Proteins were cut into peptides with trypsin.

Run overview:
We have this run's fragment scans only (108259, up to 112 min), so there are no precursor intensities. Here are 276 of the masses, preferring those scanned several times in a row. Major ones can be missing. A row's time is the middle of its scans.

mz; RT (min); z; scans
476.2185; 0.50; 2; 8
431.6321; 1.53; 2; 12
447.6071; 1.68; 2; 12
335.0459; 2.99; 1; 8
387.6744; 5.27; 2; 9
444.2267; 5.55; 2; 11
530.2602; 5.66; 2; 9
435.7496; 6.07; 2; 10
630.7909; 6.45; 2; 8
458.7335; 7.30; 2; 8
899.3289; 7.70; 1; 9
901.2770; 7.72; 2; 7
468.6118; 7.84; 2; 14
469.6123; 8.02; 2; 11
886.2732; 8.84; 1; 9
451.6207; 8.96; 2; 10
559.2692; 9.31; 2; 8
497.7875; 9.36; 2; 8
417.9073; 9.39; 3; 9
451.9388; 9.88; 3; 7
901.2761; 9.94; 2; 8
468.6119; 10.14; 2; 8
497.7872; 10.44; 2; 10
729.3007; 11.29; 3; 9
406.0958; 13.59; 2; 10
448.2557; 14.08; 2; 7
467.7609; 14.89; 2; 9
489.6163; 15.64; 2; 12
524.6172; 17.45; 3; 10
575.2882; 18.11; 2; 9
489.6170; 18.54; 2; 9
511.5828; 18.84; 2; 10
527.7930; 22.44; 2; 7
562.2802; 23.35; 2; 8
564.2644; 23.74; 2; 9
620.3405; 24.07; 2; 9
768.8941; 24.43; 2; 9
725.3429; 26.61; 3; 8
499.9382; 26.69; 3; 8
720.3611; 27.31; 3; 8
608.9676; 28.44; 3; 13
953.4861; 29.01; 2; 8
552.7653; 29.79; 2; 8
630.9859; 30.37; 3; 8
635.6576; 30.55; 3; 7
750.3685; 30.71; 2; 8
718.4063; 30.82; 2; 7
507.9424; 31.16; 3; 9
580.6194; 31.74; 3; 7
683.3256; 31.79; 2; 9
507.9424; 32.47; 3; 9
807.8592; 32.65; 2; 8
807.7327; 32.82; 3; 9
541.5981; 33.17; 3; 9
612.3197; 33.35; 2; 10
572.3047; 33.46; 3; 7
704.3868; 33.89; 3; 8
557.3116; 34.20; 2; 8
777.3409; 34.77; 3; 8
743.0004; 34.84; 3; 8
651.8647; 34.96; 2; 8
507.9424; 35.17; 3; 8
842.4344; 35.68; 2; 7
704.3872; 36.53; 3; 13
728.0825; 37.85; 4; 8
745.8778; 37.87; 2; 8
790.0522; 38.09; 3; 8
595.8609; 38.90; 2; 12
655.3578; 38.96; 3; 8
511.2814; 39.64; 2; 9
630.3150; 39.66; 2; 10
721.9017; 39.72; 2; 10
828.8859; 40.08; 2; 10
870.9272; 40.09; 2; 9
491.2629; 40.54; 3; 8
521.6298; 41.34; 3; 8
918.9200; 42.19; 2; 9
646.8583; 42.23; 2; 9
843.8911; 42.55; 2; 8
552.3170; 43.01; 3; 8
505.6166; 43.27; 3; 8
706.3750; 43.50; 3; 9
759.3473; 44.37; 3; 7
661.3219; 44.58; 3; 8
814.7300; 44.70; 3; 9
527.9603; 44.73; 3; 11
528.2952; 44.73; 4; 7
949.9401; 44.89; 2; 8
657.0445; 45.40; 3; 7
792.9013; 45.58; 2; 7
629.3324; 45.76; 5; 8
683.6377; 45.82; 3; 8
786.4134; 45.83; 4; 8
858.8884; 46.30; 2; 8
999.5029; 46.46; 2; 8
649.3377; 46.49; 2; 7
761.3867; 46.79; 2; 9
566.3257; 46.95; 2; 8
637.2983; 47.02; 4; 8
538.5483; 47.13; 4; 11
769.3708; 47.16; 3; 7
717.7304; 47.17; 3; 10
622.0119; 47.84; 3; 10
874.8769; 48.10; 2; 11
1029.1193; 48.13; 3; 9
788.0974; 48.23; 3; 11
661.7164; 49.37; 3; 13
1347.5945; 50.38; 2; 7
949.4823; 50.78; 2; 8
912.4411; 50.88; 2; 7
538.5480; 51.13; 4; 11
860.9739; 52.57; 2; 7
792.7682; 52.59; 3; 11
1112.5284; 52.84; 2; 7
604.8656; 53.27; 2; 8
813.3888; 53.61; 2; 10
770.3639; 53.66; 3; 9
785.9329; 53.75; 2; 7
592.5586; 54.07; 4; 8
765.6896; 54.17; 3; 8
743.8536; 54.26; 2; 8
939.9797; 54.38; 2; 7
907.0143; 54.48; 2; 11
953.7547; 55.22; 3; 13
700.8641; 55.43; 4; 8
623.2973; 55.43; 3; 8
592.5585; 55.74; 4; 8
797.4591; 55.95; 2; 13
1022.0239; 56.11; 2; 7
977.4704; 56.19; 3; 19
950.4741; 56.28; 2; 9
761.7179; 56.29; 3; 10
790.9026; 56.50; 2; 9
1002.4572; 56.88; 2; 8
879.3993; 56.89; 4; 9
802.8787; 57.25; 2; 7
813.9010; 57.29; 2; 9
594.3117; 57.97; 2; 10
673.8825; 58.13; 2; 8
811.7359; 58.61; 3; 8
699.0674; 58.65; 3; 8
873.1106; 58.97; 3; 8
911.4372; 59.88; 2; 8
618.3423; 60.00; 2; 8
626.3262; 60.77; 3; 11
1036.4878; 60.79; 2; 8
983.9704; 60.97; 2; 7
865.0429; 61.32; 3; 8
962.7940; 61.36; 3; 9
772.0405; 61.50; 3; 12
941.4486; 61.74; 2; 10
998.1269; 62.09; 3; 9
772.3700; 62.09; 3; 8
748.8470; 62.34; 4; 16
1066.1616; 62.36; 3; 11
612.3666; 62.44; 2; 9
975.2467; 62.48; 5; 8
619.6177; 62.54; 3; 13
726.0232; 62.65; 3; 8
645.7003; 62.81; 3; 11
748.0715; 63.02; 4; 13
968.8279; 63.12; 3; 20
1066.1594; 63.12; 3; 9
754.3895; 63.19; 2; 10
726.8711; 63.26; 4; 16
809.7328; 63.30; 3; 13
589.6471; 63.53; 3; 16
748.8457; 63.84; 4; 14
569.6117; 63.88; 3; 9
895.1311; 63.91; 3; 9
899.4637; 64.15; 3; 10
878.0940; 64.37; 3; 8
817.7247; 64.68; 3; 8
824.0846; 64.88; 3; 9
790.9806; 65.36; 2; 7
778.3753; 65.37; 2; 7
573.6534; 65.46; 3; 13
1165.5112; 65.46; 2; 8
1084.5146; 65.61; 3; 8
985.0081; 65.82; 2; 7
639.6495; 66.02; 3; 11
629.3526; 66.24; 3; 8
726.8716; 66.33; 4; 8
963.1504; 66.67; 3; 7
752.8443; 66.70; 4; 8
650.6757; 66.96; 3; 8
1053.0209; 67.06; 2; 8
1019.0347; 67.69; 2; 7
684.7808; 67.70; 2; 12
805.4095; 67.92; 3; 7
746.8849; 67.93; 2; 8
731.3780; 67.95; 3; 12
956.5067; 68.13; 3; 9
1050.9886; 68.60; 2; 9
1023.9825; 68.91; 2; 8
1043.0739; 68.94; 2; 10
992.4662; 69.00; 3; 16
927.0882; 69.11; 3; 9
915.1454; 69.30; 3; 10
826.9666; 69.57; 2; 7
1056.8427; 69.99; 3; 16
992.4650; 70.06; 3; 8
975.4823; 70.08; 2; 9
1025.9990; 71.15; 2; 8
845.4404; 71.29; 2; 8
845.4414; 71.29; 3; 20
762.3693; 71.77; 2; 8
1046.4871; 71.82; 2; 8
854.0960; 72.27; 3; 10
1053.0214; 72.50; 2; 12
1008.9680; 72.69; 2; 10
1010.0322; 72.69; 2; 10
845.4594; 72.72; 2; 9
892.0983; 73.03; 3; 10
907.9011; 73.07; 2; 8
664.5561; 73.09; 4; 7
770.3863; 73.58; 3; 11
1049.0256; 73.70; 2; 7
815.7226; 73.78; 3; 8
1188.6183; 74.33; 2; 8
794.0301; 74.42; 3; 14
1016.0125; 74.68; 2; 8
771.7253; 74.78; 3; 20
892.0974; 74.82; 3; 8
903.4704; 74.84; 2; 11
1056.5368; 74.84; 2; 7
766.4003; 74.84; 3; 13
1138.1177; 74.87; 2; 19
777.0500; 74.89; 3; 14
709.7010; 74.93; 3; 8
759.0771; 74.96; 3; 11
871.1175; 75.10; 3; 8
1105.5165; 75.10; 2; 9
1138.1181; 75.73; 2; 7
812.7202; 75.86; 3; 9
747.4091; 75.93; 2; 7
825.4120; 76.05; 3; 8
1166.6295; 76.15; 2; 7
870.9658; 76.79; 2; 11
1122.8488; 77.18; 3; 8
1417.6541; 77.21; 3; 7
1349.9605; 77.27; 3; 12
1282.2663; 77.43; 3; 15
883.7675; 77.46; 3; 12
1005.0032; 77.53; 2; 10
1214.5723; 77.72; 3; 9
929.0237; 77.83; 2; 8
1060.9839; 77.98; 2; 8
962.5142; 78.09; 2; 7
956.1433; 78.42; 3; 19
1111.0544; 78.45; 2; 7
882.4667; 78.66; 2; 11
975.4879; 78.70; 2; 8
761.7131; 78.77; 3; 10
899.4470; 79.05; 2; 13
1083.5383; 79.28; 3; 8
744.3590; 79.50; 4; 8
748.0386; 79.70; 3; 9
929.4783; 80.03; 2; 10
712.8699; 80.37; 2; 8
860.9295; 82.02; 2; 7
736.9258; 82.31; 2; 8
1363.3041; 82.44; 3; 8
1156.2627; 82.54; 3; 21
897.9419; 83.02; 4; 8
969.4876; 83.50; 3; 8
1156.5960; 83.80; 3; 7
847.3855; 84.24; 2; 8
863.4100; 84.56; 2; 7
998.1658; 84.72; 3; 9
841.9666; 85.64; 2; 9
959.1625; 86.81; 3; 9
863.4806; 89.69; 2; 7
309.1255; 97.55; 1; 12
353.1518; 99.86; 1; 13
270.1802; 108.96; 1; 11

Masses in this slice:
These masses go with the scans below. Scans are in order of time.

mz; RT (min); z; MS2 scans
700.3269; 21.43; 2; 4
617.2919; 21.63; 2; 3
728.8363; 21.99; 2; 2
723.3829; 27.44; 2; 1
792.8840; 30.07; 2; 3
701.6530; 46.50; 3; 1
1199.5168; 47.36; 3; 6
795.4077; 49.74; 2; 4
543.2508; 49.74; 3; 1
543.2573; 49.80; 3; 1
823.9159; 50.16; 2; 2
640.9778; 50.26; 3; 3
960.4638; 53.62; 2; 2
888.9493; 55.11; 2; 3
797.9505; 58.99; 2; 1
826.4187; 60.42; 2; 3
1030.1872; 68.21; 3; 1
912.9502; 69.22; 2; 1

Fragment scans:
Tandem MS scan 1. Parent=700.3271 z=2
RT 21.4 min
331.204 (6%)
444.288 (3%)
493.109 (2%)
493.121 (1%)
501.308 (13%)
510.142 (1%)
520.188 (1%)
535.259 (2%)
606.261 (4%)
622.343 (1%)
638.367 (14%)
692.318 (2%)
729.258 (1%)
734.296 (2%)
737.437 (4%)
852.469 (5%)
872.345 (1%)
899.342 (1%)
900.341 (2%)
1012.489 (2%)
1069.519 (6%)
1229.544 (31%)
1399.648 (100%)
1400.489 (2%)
Best hit: GIC(+57.02)GC(+57.02)DVHGIVGR
Match confidence: 99%
Next best: none found
Fragment annotation:
- 331.204: y3
- 444.288: y4
- 501.308: y5
- 535.259: y10 2+
- 606.261: y11-H2O 2+
- 638.367: y6
- 737.437: y7
- 852.469: y8
- 899.342: b8
- 1012.489: y9
- 1069.519: y10
- 1229.544: y11
- 1399.648: parent

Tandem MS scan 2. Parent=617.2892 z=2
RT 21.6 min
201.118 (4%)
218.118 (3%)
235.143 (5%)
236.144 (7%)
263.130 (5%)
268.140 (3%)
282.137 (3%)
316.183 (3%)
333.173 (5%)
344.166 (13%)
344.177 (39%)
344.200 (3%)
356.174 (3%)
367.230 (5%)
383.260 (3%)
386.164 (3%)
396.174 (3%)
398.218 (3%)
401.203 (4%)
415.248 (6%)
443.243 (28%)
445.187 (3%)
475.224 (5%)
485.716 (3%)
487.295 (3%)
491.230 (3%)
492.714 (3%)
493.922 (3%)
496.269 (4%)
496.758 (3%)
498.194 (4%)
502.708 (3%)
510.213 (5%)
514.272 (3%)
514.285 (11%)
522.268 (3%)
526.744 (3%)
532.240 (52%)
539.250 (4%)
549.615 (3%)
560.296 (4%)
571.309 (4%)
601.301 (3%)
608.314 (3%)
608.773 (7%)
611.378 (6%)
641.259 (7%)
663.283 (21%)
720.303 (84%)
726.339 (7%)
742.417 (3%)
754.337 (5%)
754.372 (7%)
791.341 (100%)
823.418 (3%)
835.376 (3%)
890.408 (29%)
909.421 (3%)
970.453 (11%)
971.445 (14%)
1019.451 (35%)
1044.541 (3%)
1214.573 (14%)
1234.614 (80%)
Best hit: TLEVAGMGQDGR
Match confidence: 99%
Next best: none found
Fragment annotation:
- 316.183: a3
- 344.177: b3
- 396.174: y8 2+
- 443.243: b4
- 475.224: y4
- 496.269: b5-H2O
- 514.285: b5
- 532.240: y5
- 571.309: b6
- 608.773: parent-NH3 2+
- 663.283: y6
- 720.303: y7
- 791.341: y8
- 890.408: y9
- 1019.451: y10

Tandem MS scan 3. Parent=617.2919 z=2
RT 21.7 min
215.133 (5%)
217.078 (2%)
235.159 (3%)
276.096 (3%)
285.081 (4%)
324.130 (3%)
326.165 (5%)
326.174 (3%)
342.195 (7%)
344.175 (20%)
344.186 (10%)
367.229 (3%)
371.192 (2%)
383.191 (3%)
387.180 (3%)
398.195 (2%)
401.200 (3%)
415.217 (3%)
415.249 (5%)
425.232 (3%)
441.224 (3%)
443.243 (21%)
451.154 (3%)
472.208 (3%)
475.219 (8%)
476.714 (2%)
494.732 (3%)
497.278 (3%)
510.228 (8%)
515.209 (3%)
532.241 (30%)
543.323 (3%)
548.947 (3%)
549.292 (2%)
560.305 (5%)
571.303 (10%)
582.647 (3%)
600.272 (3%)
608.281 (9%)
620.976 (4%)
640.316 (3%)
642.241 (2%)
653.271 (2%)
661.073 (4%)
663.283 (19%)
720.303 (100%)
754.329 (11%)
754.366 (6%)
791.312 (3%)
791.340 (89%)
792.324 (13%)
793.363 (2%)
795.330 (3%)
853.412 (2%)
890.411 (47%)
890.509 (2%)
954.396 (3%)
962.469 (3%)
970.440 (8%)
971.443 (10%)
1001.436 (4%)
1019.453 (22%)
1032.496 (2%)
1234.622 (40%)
The same precursor as scan 2 and at about the same time. Shared peaks include that scan's b6, y4, y5, y6, y7, y8, y9 and y10.
Best hit: TLEVAGMGQDGR
Match confidence: 99%
Next best: none found
Fragment annotation:
- 215.133: b2
- 326.174: b3-H2O
- 344.186: b3
- 415.249: a4
- 425.232: b4-H2O
- 443.243: b4
- 475.219: y4
- 510.228: y10 2+
- 515.209: y5-NH3
- 532.241: y5
- 571.303: b6
- 608.281: parent-H2O 2+
- 663.283: y6
- 720.303: y7
- 791.340: y8
- 890.411: y9
- 1001.436: y10-H2O
- 1019.453: y10

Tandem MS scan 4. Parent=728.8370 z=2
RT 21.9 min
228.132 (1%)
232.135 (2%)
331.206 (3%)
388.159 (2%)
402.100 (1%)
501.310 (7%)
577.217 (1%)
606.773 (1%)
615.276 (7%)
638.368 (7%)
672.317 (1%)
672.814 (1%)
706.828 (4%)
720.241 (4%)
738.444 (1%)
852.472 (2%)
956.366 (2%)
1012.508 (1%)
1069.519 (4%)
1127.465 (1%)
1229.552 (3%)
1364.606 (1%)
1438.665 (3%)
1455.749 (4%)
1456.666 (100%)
Relative to scan 1, the neutral mass is about 57.02 Da heavier. Recurring here: that scan's y3, y5, y6, y8, y9, y10 and y11. Moved by the same mass: that scan's b8 to 956.366.
Best hit: (+57.02)-GIC(+57.02)GC(+57.02)DVHGIVGR
Match confidence: 70%
Next best: none found
Fragment annotation:
- 228.132: b2
- 232.135: y2
- 331.206: y3
- 388.159: b3
- 501.310: y5
- 606.773: y11-NH3 2+
- 615.276: y11 2+
- 638.368: y6
- 720.241: b6
- 852.472: y8
- 956.366: b8
- 1012.508: y9
- 1069.519: y10
- 1229.552: y11
- 1456.666: parent

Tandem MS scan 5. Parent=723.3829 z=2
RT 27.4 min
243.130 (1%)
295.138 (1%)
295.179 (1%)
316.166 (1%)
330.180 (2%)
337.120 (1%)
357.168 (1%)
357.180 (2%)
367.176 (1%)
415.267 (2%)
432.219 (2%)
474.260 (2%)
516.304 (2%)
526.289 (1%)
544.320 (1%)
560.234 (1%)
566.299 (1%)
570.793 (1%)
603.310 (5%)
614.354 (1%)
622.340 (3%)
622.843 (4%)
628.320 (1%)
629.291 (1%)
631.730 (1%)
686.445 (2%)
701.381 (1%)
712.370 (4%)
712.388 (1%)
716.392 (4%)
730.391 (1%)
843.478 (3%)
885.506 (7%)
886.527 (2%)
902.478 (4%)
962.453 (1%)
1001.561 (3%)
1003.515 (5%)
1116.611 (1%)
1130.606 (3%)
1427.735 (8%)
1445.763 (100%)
Best hit: SKNITWLENNVK
Match confidence: 99%
Next best: none found
Fragment annotation:
- 330.180: b3
- 357.180: b6-NH3 2+
- 474.260: y4
- 603.310: y5
- 712.370: b6-H2O
- 716.392: y6
- 730.391: b6
- 843.478: b7
- 902.478: y7
- 1003.515: y8
- 1116.611: y9

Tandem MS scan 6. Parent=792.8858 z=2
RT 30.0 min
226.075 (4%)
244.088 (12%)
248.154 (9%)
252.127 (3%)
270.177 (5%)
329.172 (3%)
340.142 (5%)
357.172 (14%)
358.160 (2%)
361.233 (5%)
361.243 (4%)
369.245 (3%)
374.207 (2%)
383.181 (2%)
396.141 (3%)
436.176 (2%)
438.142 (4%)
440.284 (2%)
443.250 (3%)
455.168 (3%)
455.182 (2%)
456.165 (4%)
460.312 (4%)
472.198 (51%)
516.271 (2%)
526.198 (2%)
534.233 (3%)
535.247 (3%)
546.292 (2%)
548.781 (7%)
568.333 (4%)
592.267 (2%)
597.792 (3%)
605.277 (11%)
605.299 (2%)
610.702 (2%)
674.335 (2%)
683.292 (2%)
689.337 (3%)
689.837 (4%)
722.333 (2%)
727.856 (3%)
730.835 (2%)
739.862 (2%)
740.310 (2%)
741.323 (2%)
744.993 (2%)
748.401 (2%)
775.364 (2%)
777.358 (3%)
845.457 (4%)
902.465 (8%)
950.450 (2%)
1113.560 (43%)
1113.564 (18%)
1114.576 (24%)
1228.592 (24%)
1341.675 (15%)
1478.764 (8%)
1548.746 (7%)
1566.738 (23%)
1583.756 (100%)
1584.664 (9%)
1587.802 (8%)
Best hit: NELDPNGPC(+57.02)QVITK
Match confidence: 99%
Next best: none found
Fragment annotation:
- 244.088: b2
- 248.154: y2
- 340.142: b3-NH3
- 357.172: b3
- 358.160: ELD internal
- 361.243: y3
- 455.182: b4-NH3
- 460.312: y4
- 472.198: b4
- 548.781: y10-NH3 2+
- 683.292: b6
- 740.310: b7
- 748.401: y6
- 845.457: y7
- 902.465: y8
- 1113.564: y10
- 1114.576: y10 isotope
- 1228.592: y11
- 1341.675: y12

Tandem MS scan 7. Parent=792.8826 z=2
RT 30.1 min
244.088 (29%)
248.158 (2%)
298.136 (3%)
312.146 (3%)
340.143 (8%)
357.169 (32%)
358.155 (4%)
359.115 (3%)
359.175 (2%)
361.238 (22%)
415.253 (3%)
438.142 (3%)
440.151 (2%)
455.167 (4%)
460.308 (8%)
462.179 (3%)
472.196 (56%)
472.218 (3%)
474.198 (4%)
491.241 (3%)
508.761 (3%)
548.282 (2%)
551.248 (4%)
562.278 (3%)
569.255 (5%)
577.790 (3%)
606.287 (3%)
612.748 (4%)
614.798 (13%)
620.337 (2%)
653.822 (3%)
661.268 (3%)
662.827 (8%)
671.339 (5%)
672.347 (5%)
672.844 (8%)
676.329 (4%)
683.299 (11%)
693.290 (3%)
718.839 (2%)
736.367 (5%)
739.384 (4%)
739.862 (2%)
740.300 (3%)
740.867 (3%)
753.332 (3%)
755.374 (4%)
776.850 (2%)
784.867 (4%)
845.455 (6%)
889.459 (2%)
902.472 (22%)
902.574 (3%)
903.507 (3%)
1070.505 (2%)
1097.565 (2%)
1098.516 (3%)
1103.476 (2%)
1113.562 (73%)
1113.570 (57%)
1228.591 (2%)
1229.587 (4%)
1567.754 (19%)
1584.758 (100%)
The same precursor as scan 6 and at about the same time. Shared peaks include that scan's b6, y2, y3, y4, y7, y8, y10 and y11.
Best hit: NELDPNGPC(+57.02)QVITK
Match confidence: 99%
Next best: none found
Fragment annotation:
- 244.088: b2
- 248.158: y2
- 340.143: b3-NH3
- 357.169: b3
- 361.238: y3
- 455.167: b4-NH3
- 460.308: y4
- 472.196: b4
- 508.761: y9 2+
- 548.282: y10-H2O 2+
- 551.248: b5-H2O
- 569.255: b5
- 606.287: y11-NH3 2+
- 614.798: y11 2+
- 662.827: y12-NH3 2+
- 671.339: y12 2+
- 683.299: b6
- 845.455: y7
- 902.472: y8
- 1113.570: y10
- 1228.591: y11
- 1584.758: parent

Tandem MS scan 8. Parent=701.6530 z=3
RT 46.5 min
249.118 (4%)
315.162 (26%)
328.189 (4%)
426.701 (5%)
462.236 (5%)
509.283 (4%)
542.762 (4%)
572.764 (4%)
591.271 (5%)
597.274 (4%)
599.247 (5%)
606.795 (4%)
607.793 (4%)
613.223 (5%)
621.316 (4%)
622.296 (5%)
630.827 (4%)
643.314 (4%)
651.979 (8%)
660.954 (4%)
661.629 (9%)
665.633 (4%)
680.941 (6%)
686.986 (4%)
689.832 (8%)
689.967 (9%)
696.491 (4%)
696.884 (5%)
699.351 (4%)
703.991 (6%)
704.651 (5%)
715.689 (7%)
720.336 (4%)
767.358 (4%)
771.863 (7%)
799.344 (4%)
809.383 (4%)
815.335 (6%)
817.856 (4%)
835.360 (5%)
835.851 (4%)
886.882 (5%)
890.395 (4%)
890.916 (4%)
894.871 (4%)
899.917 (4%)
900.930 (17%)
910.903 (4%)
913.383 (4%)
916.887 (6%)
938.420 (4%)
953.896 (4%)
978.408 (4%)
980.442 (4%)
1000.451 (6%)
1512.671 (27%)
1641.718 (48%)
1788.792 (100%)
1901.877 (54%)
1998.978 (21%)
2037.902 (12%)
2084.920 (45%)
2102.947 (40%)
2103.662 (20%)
Best hit: no confident match

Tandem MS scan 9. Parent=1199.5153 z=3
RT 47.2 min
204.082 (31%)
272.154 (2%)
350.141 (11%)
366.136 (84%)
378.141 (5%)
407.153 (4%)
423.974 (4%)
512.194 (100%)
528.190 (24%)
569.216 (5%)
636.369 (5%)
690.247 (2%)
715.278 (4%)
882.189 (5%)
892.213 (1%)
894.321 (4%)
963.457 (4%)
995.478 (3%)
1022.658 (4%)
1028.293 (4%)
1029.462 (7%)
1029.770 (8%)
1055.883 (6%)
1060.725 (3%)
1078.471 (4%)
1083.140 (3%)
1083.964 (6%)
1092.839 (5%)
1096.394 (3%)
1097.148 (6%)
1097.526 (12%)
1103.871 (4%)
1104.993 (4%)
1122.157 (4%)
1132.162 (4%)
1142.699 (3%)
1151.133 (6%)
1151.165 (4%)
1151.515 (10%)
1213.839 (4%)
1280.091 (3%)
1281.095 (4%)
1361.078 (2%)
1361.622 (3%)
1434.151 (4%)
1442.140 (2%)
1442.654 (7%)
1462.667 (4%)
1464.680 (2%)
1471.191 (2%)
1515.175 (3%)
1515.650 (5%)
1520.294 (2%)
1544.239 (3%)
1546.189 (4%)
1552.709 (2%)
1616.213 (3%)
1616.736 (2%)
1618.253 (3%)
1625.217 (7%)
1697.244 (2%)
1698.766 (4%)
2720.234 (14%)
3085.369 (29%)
Best hit: no confident match

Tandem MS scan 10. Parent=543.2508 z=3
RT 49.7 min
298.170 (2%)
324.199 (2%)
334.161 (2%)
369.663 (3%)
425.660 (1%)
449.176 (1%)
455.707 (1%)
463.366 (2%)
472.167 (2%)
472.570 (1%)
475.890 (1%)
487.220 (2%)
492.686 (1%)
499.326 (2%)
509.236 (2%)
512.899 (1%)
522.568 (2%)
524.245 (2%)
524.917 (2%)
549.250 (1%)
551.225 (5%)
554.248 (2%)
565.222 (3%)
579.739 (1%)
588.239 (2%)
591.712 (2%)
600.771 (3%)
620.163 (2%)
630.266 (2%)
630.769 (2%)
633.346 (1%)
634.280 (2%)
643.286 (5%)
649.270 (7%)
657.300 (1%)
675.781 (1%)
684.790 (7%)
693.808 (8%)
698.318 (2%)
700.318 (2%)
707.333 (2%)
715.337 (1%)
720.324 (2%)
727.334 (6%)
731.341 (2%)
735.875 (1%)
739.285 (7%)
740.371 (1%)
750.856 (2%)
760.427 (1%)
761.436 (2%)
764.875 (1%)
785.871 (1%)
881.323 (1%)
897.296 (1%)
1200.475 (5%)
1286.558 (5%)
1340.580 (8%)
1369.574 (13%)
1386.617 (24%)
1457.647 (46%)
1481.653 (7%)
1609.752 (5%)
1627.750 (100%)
Best hit: GLATSVGDEGGFAPALK and a calcium ion in place of two protons (+37.947 Da), position not fixed by the fragments
Match confidence: 90%
Next best: none found
Fragment annotation:
- 499.326: y5
- 524.245: y16 3+
- 634.280: y13-H2O 2+
- 643.286: y13 2+
- 693.808: y14 2+
- 720.324: y15-H2O 2+
- 739.285: b8
- 760.427: y8
- 785.871: y16 2+
- 1200.475: b13
- 1369.574: y14-NH3
- 1386.617: y14
- 1457.647: y15
- 1481.653: b16
- 1627.750: parent

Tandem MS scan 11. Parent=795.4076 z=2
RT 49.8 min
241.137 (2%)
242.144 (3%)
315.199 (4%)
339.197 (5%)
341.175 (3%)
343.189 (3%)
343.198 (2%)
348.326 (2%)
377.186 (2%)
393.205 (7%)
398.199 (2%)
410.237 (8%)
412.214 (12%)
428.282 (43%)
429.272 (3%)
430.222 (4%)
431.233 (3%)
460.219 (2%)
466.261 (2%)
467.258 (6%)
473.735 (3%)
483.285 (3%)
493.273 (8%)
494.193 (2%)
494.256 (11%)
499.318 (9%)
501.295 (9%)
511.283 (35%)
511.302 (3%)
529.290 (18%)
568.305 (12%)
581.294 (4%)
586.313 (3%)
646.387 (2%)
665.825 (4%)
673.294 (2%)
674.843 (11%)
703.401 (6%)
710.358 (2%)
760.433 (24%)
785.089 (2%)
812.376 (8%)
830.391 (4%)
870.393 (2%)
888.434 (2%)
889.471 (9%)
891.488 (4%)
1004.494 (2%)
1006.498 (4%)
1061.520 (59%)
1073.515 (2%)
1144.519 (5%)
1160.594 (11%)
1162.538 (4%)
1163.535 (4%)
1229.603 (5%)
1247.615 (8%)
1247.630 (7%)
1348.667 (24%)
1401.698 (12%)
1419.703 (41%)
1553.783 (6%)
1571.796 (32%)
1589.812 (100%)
Against scan 10, the neutral mass is about 37.93 Da lighter. Recurring here: scan 10's y5 and y8. Shifted by that mass, divided by the ion's charge: scan 10's b13 to 1162.538, y14 to 1348.667, y14 2+ to 674.843, y15 to 1419.703.
Best hit: GLATSVGDEGGFAPALK
Match confidence: 99%
Next best: none found
Fragment annotation:
- 242.144: b3
- 315.199: a4
- 343.198: b4
- 412.214: b5-H2O
- 428.282: y4
- 430.222: b5
- 499.318: y5
- 511.283: b6-H2O
- 529.290: b6
- 568.305: b7-H2O
- 586.313: b7
- 646.387: y6
- 665.825: y14-H2O 2+
- 674.843: y14 2+
- 703.401: y7
- 710.358: y15 2+
- 760.433: y8
- 812.376: b9-H2O
- 830.391: b9
- 889.471: y9
- 1004.494: y10
- 1061.520: y11
- 1144.519: b13-H2O
- 1160.594: y12
- 1162.538: b13
- 1163.535: b13 isotope
- 1229.603: y13-H2O
- 1247.630: y13
- 1348.667: y14
- 1401.698: y15-H2O
- 1419.703: y15
- 1589.812: parent

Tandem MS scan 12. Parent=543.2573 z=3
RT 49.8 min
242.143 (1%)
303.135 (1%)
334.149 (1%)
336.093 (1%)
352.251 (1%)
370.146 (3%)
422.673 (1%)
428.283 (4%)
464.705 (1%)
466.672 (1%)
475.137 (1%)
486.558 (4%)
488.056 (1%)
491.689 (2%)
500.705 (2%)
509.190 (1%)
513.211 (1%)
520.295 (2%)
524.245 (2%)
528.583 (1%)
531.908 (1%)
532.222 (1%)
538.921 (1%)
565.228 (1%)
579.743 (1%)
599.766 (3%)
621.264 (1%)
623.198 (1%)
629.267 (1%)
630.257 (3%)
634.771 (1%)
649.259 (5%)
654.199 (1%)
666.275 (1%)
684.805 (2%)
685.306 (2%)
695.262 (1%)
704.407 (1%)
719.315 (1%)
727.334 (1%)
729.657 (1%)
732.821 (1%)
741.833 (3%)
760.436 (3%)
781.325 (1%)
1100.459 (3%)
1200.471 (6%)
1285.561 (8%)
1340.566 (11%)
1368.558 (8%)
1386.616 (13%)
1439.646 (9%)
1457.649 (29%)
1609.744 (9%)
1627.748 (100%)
Best hit: GLATSVGDEGGFAPALK, carrying a calcium ion in place of two protons (+37.947 Da) at an undetermined site
Match confidence: 40%
Next best: none found
Fragment annotation:
- 428.283: y4
- 513.211: y10-NH3 2+
- 524.245: y16 3+
- 599.766: y12 2+
- 634.771: y13-NH3 2+
- 684.805: y14-H2O 2+
- 685.306: y14-NH3 2+
- 760.436: y8
- 1200.471: b13
- 1285.561: y13
- 1340.566: a15
- 1368.558: b15
- 1386.616: y14
- 1439.646: y15-H2O
- 1457.649: y15
- 1627.748: parent

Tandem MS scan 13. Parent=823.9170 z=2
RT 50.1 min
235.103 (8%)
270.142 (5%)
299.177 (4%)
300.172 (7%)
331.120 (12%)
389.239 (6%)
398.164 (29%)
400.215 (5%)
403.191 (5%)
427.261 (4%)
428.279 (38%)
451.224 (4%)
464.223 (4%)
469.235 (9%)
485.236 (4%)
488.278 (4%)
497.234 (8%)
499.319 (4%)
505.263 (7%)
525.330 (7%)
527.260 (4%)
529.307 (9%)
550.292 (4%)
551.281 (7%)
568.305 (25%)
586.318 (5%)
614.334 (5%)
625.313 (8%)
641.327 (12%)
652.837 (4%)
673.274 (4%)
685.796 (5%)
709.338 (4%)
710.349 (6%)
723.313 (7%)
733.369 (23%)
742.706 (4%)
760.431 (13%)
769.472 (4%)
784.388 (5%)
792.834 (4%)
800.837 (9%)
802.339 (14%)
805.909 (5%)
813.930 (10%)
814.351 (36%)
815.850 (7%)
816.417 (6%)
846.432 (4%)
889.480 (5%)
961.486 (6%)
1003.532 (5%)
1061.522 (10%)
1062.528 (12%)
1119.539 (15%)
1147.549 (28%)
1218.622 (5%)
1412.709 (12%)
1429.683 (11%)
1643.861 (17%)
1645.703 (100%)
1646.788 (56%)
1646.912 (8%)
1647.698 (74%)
Relative to scan 11, the neutral mass is about 57.02 Da heavier. Recurring here: that scan's y4, y5, y8, y9, y11 and y15 2+. Shifted by that mass: that scan's b4 to 400.215, b6 to 586.318.
Best hit: (+57.02)-GLATSVGDEGGFAPALK
Match confidence: 70%
Next best: none found
Fragment annotation:
- 299.177: b3
- 400.215: b4
- 428.279: y4
- 469.235: b5-H2O
- 499.319: y5
- 568.305: b6-H2O
- 586.318: b6
- 710.349: y15 2+
- 760.431: y8
- 889.480: y9
- 1061.522: y11
- 1062.528: y11 isotope

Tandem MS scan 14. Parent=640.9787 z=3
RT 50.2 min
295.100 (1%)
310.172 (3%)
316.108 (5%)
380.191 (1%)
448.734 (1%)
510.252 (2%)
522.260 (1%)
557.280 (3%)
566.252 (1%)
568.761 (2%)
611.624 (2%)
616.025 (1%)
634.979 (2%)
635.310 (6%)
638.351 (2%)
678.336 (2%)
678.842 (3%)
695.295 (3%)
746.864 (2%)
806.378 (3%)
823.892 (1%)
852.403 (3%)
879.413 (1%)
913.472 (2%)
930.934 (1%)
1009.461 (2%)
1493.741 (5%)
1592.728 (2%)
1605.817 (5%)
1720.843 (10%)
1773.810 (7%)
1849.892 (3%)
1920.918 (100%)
Best hit: AEDLHELAEQFKAEYK
Match confidence: 99%
Next best: none found
Fragment annotation:
- 310.172: y2
- 316.108: b3
- 380.191: LHE internal
- 510.252: y4
- 557.280: y9 2+
- 566.252: b5
- 568.761: b10 2+
- 634.979: parent-H2O 3+
- 635.310: parent-NH3 3+
- 638.351: y5
- 678.336: y11 2+
- 678.842: y11 2+ isotope
- 695.295: b6
- 746.864: y12 2+
- 806.378: b14 2+
- 852.403: y14-NH3 2+
- 879.413: b8
- 913.472: y7
- 1605.817: y13
- 1720.843: y14
- 1849.892: y15
- 1920.918: parent

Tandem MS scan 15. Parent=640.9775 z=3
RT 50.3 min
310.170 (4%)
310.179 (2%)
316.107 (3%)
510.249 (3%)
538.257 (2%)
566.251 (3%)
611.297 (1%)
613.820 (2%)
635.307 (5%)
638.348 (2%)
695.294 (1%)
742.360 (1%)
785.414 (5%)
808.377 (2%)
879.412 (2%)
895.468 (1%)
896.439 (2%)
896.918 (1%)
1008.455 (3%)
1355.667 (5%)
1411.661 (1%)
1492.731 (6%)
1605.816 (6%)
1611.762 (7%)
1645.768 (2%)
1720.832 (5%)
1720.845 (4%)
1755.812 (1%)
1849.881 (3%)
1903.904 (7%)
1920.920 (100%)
The same precursor as scan 14 and at about the same time. The peaks in common include that scan's b6, b8, y2, y4, y5, y13, y14 and y15.
Best hit: AEDLHELAEQFKAEYK
Match confidence: 99%
Next best: none found
Fragment annotation:
- 310.179: y2
- 316.107: b3
- 510.249: y4
- 538.257: a5
- 566.251: b5
- 613.820: y10 2+
- 635.307: parent-NH3 3+
- 638.348: y5
- 695.294: b6
- 785.414: y6
- 808.377: b7
- 879.412: b8
- 895.468: y7-H2O
- 896.439: y7-NH3
- 1008.455: b9
- 1355.667: y11
- 1411.661: b12
- 1492.731: y12
- 1605.816: y13
- 1611.762: b14
- 1720.845: y14
- 1849.881: y15
- 1920.920: parent

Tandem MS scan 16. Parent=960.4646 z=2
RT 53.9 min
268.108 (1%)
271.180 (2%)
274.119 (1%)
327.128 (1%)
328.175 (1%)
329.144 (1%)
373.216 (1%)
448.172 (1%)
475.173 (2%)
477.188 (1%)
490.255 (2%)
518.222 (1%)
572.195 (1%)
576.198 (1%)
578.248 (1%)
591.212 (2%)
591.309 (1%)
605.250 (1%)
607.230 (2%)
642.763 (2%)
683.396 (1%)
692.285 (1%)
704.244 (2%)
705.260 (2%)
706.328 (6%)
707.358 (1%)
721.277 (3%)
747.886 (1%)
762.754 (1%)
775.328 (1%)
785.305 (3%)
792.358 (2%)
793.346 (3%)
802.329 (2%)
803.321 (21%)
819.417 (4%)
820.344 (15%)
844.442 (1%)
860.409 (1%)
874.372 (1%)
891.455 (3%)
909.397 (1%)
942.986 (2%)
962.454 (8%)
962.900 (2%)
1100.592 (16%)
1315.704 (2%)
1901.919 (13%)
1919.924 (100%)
Best hit: QSEFDNVPLALDTTNQK
Match confidence: 90%
Next best: none found
Fragment annotation:
- 327.128: b3-H2O
- 329.144: DNV internal
- 490.255: y4
- 591.309: y5
- 607.230: b5
- 704.244: b6-NH3
- 706.328: y6
- 721.277: b6
- 802.329: b7-H2O
- 803.321: b7-NH3
- 819.417: y7
- 820.344: b7
- 1100.592: y10
- 1919.924: parent

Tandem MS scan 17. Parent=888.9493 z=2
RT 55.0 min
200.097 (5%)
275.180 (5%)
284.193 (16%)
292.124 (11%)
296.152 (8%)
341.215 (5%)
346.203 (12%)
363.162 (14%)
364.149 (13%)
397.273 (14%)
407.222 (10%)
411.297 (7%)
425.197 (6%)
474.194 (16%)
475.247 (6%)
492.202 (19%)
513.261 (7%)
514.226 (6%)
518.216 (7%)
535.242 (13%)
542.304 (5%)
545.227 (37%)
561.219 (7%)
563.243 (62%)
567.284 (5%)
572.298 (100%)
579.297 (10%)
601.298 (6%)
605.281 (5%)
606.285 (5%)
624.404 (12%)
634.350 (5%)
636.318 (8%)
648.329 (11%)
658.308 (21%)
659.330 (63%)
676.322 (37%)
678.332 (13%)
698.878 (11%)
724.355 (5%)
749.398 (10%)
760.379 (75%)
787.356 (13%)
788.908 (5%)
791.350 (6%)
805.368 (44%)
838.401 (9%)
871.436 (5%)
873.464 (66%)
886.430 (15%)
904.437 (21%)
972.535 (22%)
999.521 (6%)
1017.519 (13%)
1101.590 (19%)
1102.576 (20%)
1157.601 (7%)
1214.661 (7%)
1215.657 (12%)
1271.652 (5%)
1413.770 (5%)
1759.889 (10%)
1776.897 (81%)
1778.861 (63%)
Best hit: EAYQALEVLTSPEAQK
Match confidence: 99%
Next best: none found
Fragment annotation:
- 346.203: y3
- 363.162: AYQ internal
- 364.149: b3
- 474.194: b4-H2O
- 475.247: y4
- 492.202: b4
- 545.227: b5-H2O
- 563.243: b5
- 572.298: y5
- 634.350: y12-H2O 2+
- 648.329: a6
- 658.308: b6-H2O
- 659.330: y6
- 676.322: b6
- 698.878: y13-NH3 2+
- 760.379: y7
- 787.356: b7-H2O
- 788.908: y14 2+
- 805.368: b7
- 873.464: y8
- 886.430: b8-H2O
- 904.437: b8
- 972.535: y9
- 999.521: b9-H2O
- 1017.519: b9
- 1101.590: y10
- 1214.661: y11
- 1413.770: y13
- 1776.897: parent

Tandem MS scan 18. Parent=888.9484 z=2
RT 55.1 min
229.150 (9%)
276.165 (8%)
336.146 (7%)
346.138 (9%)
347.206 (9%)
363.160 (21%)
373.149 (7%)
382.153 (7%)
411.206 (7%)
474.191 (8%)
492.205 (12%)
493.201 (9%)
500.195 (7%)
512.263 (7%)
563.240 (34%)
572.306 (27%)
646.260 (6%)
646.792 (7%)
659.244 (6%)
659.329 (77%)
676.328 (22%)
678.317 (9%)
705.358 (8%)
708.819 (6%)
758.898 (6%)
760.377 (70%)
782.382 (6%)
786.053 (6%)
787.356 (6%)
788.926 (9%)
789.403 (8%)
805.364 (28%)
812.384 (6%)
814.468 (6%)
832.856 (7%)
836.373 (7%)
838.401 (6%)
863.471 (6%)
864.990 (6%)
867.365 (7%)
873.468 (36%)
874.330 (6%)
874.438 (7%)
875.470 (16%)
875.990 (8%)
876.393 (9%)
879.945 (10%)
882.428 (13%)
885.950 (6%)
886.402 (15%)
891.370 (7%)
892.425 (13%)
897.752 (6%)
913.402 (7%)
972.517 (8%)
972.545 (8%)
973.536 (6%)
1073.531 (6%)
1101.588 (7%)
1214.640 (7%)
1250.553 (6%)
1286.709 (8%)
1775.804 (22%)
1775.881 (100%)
The same precursor as scan 17 and at about the same time. Recurring here: that scan's y5, y6, y7, y8, y9, y10, y11 and y14 2+.
Best hit: EAYQALEVLTSPEAQK
Match confidence: 99%
Next best: none found
Fragment annotation:
- 346.138: b3-H2O
- 474.191: b4-H2O
- 492.205: b4
- 563.240: b5
- 572.306: y5
- 659.329: y6
- 676.328: b6
- 760.377: y7
- 787.356: b7-H2O
- 788.926: y14 2+
- 805.364: b7
- 873.468: y8
- 879.945: parent-H2O 2+
- 972.545: y9
- 1101.588: y10
- 1214.640: y11

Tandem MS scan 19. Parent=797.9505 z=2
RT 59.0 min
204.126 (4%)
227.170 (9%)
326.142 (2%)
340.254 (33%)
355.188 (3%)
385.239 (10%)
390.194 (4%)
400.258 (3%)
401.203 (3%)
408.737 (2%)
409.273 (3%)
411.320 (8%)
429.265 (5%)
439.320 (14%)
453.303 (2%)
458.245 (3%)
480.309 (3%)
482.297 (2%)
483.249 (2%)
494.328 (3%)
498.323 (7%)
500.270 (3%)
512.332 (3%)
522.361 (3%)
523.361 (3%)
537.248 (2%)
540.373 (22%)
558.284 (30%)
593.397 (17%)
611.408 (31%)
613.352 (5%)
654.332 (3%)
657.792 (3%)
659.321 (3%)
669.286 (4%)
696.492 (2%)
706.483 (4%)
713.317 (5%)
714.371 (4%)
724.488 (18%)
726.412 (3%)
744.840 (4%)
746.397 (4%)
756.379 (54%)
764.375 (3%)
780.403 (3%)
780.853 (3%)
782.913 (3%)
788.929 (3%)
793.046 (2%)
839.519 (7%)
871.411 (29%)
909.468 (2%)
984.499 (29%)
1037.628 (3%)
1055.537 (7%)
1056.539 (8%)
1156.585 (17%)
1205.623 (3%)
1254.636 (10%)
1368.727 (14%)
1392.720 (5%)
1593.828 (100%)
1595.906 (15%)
Best hit: none found

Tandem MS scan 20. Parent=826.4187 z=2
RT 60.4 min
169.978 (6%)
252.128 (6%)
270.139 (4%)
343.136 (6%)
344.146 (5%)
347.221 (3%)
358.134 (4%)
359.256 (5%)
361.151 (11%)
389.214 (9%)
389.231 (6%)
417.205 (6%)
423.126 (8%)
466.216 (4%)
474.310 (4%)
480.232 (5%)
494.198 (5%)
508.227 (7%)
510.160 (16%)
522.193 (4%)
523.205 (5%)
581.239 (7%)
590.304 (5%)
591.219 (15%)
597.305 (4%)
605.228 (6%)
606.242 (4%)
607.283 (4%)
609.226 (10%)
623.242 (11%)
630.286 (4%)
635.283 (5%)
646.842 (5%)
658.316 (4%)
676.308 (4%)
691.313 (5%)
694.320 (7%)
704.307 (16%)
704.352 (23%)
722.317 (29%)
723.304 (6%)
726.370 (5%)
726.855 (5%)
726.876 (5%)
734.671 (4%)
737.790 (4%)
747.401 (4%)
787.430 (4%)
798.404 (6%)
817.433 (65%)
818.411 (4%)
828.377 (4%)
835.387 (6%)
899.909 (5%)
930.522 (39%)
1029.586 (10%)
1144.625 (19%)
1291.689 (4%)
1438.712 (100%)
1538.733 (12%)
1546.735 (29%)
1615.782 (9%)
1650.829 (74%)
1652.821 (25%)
Best hit: ISC(+57.02)FDVILNNEVTK
Match confidence: 99%
Next best: none found
Fragment annotation:
- 343.136: b3-H2O
- 347.221: y3
- 358.134: NNE internal
- 361.151: b3
- 508.227: b4
- 510.160: SC(+57.02)FD internal
- 590.304: y5
- 605.228: b5-H2O
- 623.242: b5
- 694.320: a6
- 704.307: b6-H2O
- 704.352: y6
- 722.317: b6
- 726.370: y12 2+
- 726.876: y12 2+ isotope
- 817.433: y7
- 835.387: b7
- 930.522: y8
- 1029.586: y9
- 1144.625: y10
- 1291.689: y11
- 1538.733: y13

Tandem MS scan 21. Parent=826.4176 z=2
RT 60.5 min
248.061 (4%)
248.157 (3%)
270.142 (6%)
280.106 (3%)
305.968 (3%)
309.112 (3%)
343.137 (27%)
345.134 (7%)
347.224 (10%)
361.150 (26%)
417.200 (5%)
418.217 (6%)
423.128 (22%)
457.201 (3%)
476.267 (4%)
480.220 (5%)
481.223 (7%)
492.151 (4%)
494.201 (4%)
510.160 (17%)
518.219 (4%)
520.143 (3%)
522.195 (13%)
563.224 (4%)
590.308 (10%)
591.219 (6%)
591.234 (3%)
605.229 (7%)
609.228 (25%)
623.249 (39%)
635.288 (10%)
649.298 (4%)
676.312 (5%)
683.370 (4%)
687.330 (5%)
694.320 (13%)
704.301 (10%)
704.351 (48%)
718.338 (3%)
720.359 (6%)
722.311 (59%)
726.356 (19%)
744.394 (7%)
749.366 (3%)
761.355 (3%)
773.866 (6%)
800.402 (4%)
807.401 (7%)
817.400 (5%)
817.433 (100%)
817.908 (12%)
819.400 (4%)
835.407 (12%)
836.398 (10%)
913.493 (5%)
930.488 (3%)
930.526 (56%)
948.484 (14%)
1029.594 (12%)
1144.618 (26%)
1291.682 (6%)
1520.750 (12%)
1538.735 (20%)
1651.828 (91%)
The same precursor as scan 20 and at about the same time. Shared peaks include scan 20's y6, y7, y8, y9, y10, y11, y12 2+ and y13.
Best hit: ISC(+57.02)FDVILNNEVTK
Match confidence: 99%
Next best: none found
Fragment annotation:
- 248.157: y2
- 343.137: b3-H2O
- 347.224: y3
- 361.150: b3
- 423.128: C(+57.02)FD internal
- 457.201: NNEV internal
- 476.267: y4
- 510.160: SC(+57.02)FD internal
- 522.195: C(+57.02)FDV internal
- 590.308: y5
- 605.229: b5-H2O
- 623.249: b5
- 687.330: y6-NH3
- 694.320: a6
- 704.301: b6-H2O
- 704.351: y6
- 722.311: b6
- 726.356: y12 2+
- 761.355: y13-NH3 2+
- 800.402: y7-NH3
- 807.401: a7
- 817.400: b7-H2O
- 817.433: y7
- 817.908: parent-NH3 2+
- 835.407: b7
- 913.493: y8-NH3
- 930.526: y8
- 948.484: b8
- 1029.594: y9
- 1144.618: y10
- 1291.682: y11
- 1520.750: y13-H2O
- 1538.735: y13
- 1651.828: parent

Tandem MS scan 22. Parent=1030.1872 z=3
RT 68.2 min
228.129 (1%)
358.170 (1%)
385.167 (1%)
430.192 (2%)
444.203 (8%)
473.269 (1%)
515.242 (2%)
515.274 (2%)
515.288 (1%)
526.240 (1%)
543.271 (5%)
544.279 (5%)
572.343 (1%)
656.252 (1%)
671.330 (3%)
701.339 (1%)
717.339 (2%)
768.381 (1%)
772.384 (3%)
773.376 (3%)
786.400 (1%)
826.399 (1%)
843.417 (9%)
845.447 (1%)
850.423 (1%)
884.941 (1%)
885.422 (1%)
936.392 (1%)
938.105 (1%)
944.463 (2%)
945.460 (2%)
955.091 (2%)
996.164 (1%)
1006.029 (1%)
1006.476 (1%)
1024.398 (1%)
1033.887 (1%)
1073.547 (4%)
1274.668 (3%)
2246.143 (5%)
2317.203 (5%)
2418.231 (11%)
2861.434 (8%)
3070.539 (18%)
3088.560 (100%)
Best hit: NITDVQTATPSTINVYDVMNHNTVIVTK
Match confidence: 90%
Next best: none found
Fragment annotation:
- 444.203: b4
- 543.271: b5
- 671.330: b6
- 772.384: b7
- 826.399: b8-NH3
- 843.417: b8
- 944.463: b9
- 945.460: b9 isotope
- 2246.143: y20
- 2317.203: y21
- 2418.231: y22
- 2861.434: y26
- 3088.560: parent

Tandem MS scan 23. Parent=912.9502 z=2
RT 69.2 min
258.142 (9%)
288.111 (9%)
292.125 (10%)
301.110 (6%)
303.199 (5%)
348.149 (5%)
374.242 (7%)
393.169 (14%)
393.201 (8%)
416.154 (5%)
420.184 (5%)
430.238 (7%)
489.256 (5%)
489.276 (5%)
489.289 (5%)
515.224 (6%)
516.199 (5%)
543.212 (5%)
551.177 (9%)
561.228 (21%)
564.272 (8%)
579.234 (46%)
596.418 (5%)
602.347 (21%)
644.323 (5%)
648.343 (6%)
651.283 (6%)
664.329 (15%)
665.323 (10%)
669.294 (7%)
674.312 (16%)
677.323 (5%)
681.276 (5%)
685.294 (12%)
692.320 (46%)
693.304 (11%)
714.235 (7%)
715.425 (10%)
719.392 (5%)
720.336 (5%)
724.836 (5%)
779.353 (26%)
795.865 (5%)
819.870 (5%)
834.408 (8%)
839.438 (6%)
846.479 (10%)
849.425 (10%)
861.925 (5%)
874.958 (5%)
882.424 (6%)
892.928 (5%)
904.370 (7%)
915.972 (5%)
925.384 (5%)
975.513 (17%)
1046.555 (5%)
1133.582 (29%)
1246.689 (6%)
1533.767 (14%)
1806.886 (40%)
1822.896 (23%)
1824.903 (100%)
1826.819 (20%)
Best hit: GAYTGEISAEMLLDAGVK
Match confidence: 99%
Next best: none found
Fragment annotation:
- 292.125: b3
- 303.199: y3
- 374.242: y4
- 393.169: b4
- 489.276: y5
- 561.228: b6-H2O
- 579.234: b6
- 602.347: y6
- 664.329: a7
- 674.312: b7-H2O
- 692.320: b7
- 715.425: y7
- 779.353: b8
- 846.479: y8
- 975.513: y9
- 1046.555: y10
- 1133.582: y11
- 1246.689: y12
- 1533.767: y15
- 1824.903: parent

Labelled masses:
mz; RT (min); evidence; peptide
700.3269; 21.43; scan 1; GIC(+57.02)GC(+57.02)DVHGIVGR
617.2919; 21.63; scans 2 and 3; TLEVAGMGQDGR
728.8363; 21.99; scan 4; (+57.02)-GIC(+57.02)GC(+57.02)DVHGIVGR (uncertain)
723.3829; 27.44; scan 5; SKNITWLENNVK
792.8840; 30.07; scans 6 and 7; NELDPNGPC(+57.02)QVITK
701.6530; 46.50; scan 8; no label
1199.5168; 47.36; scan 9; no label
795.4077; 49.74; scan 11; GLATSVGDEGGFAPALK
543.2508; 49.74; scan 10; GLATSVGDEGGFAPALK and a calcium ion in place of two protons (+37.947 Da), position not fixed by the fragments
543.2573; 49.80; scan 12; GLATSVGDEGGFAPALK with a calcium ion in place of two protons (+37.947 Da) (unlocalised) (only a guess)
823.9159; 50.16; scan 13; (+57.02)-GLATSVGDEGGFAPALK (uncertain)
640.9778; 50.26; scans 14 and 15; AEDLHELAEQFKAEYK
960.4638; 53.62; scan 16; QSEFDNVPLALDTTNQK
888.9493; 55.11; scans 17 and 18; EAYQALEVLTSPEAQK
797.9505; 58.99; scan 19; no label
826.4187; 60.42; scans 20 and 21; ISC(+57.02)FDVILNNEVTK
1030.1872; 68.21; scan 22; NITDVQTATPSTINVYDVMNHNTVIVTK
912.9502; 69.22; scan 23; GAYTGEISAEMLLDAGVK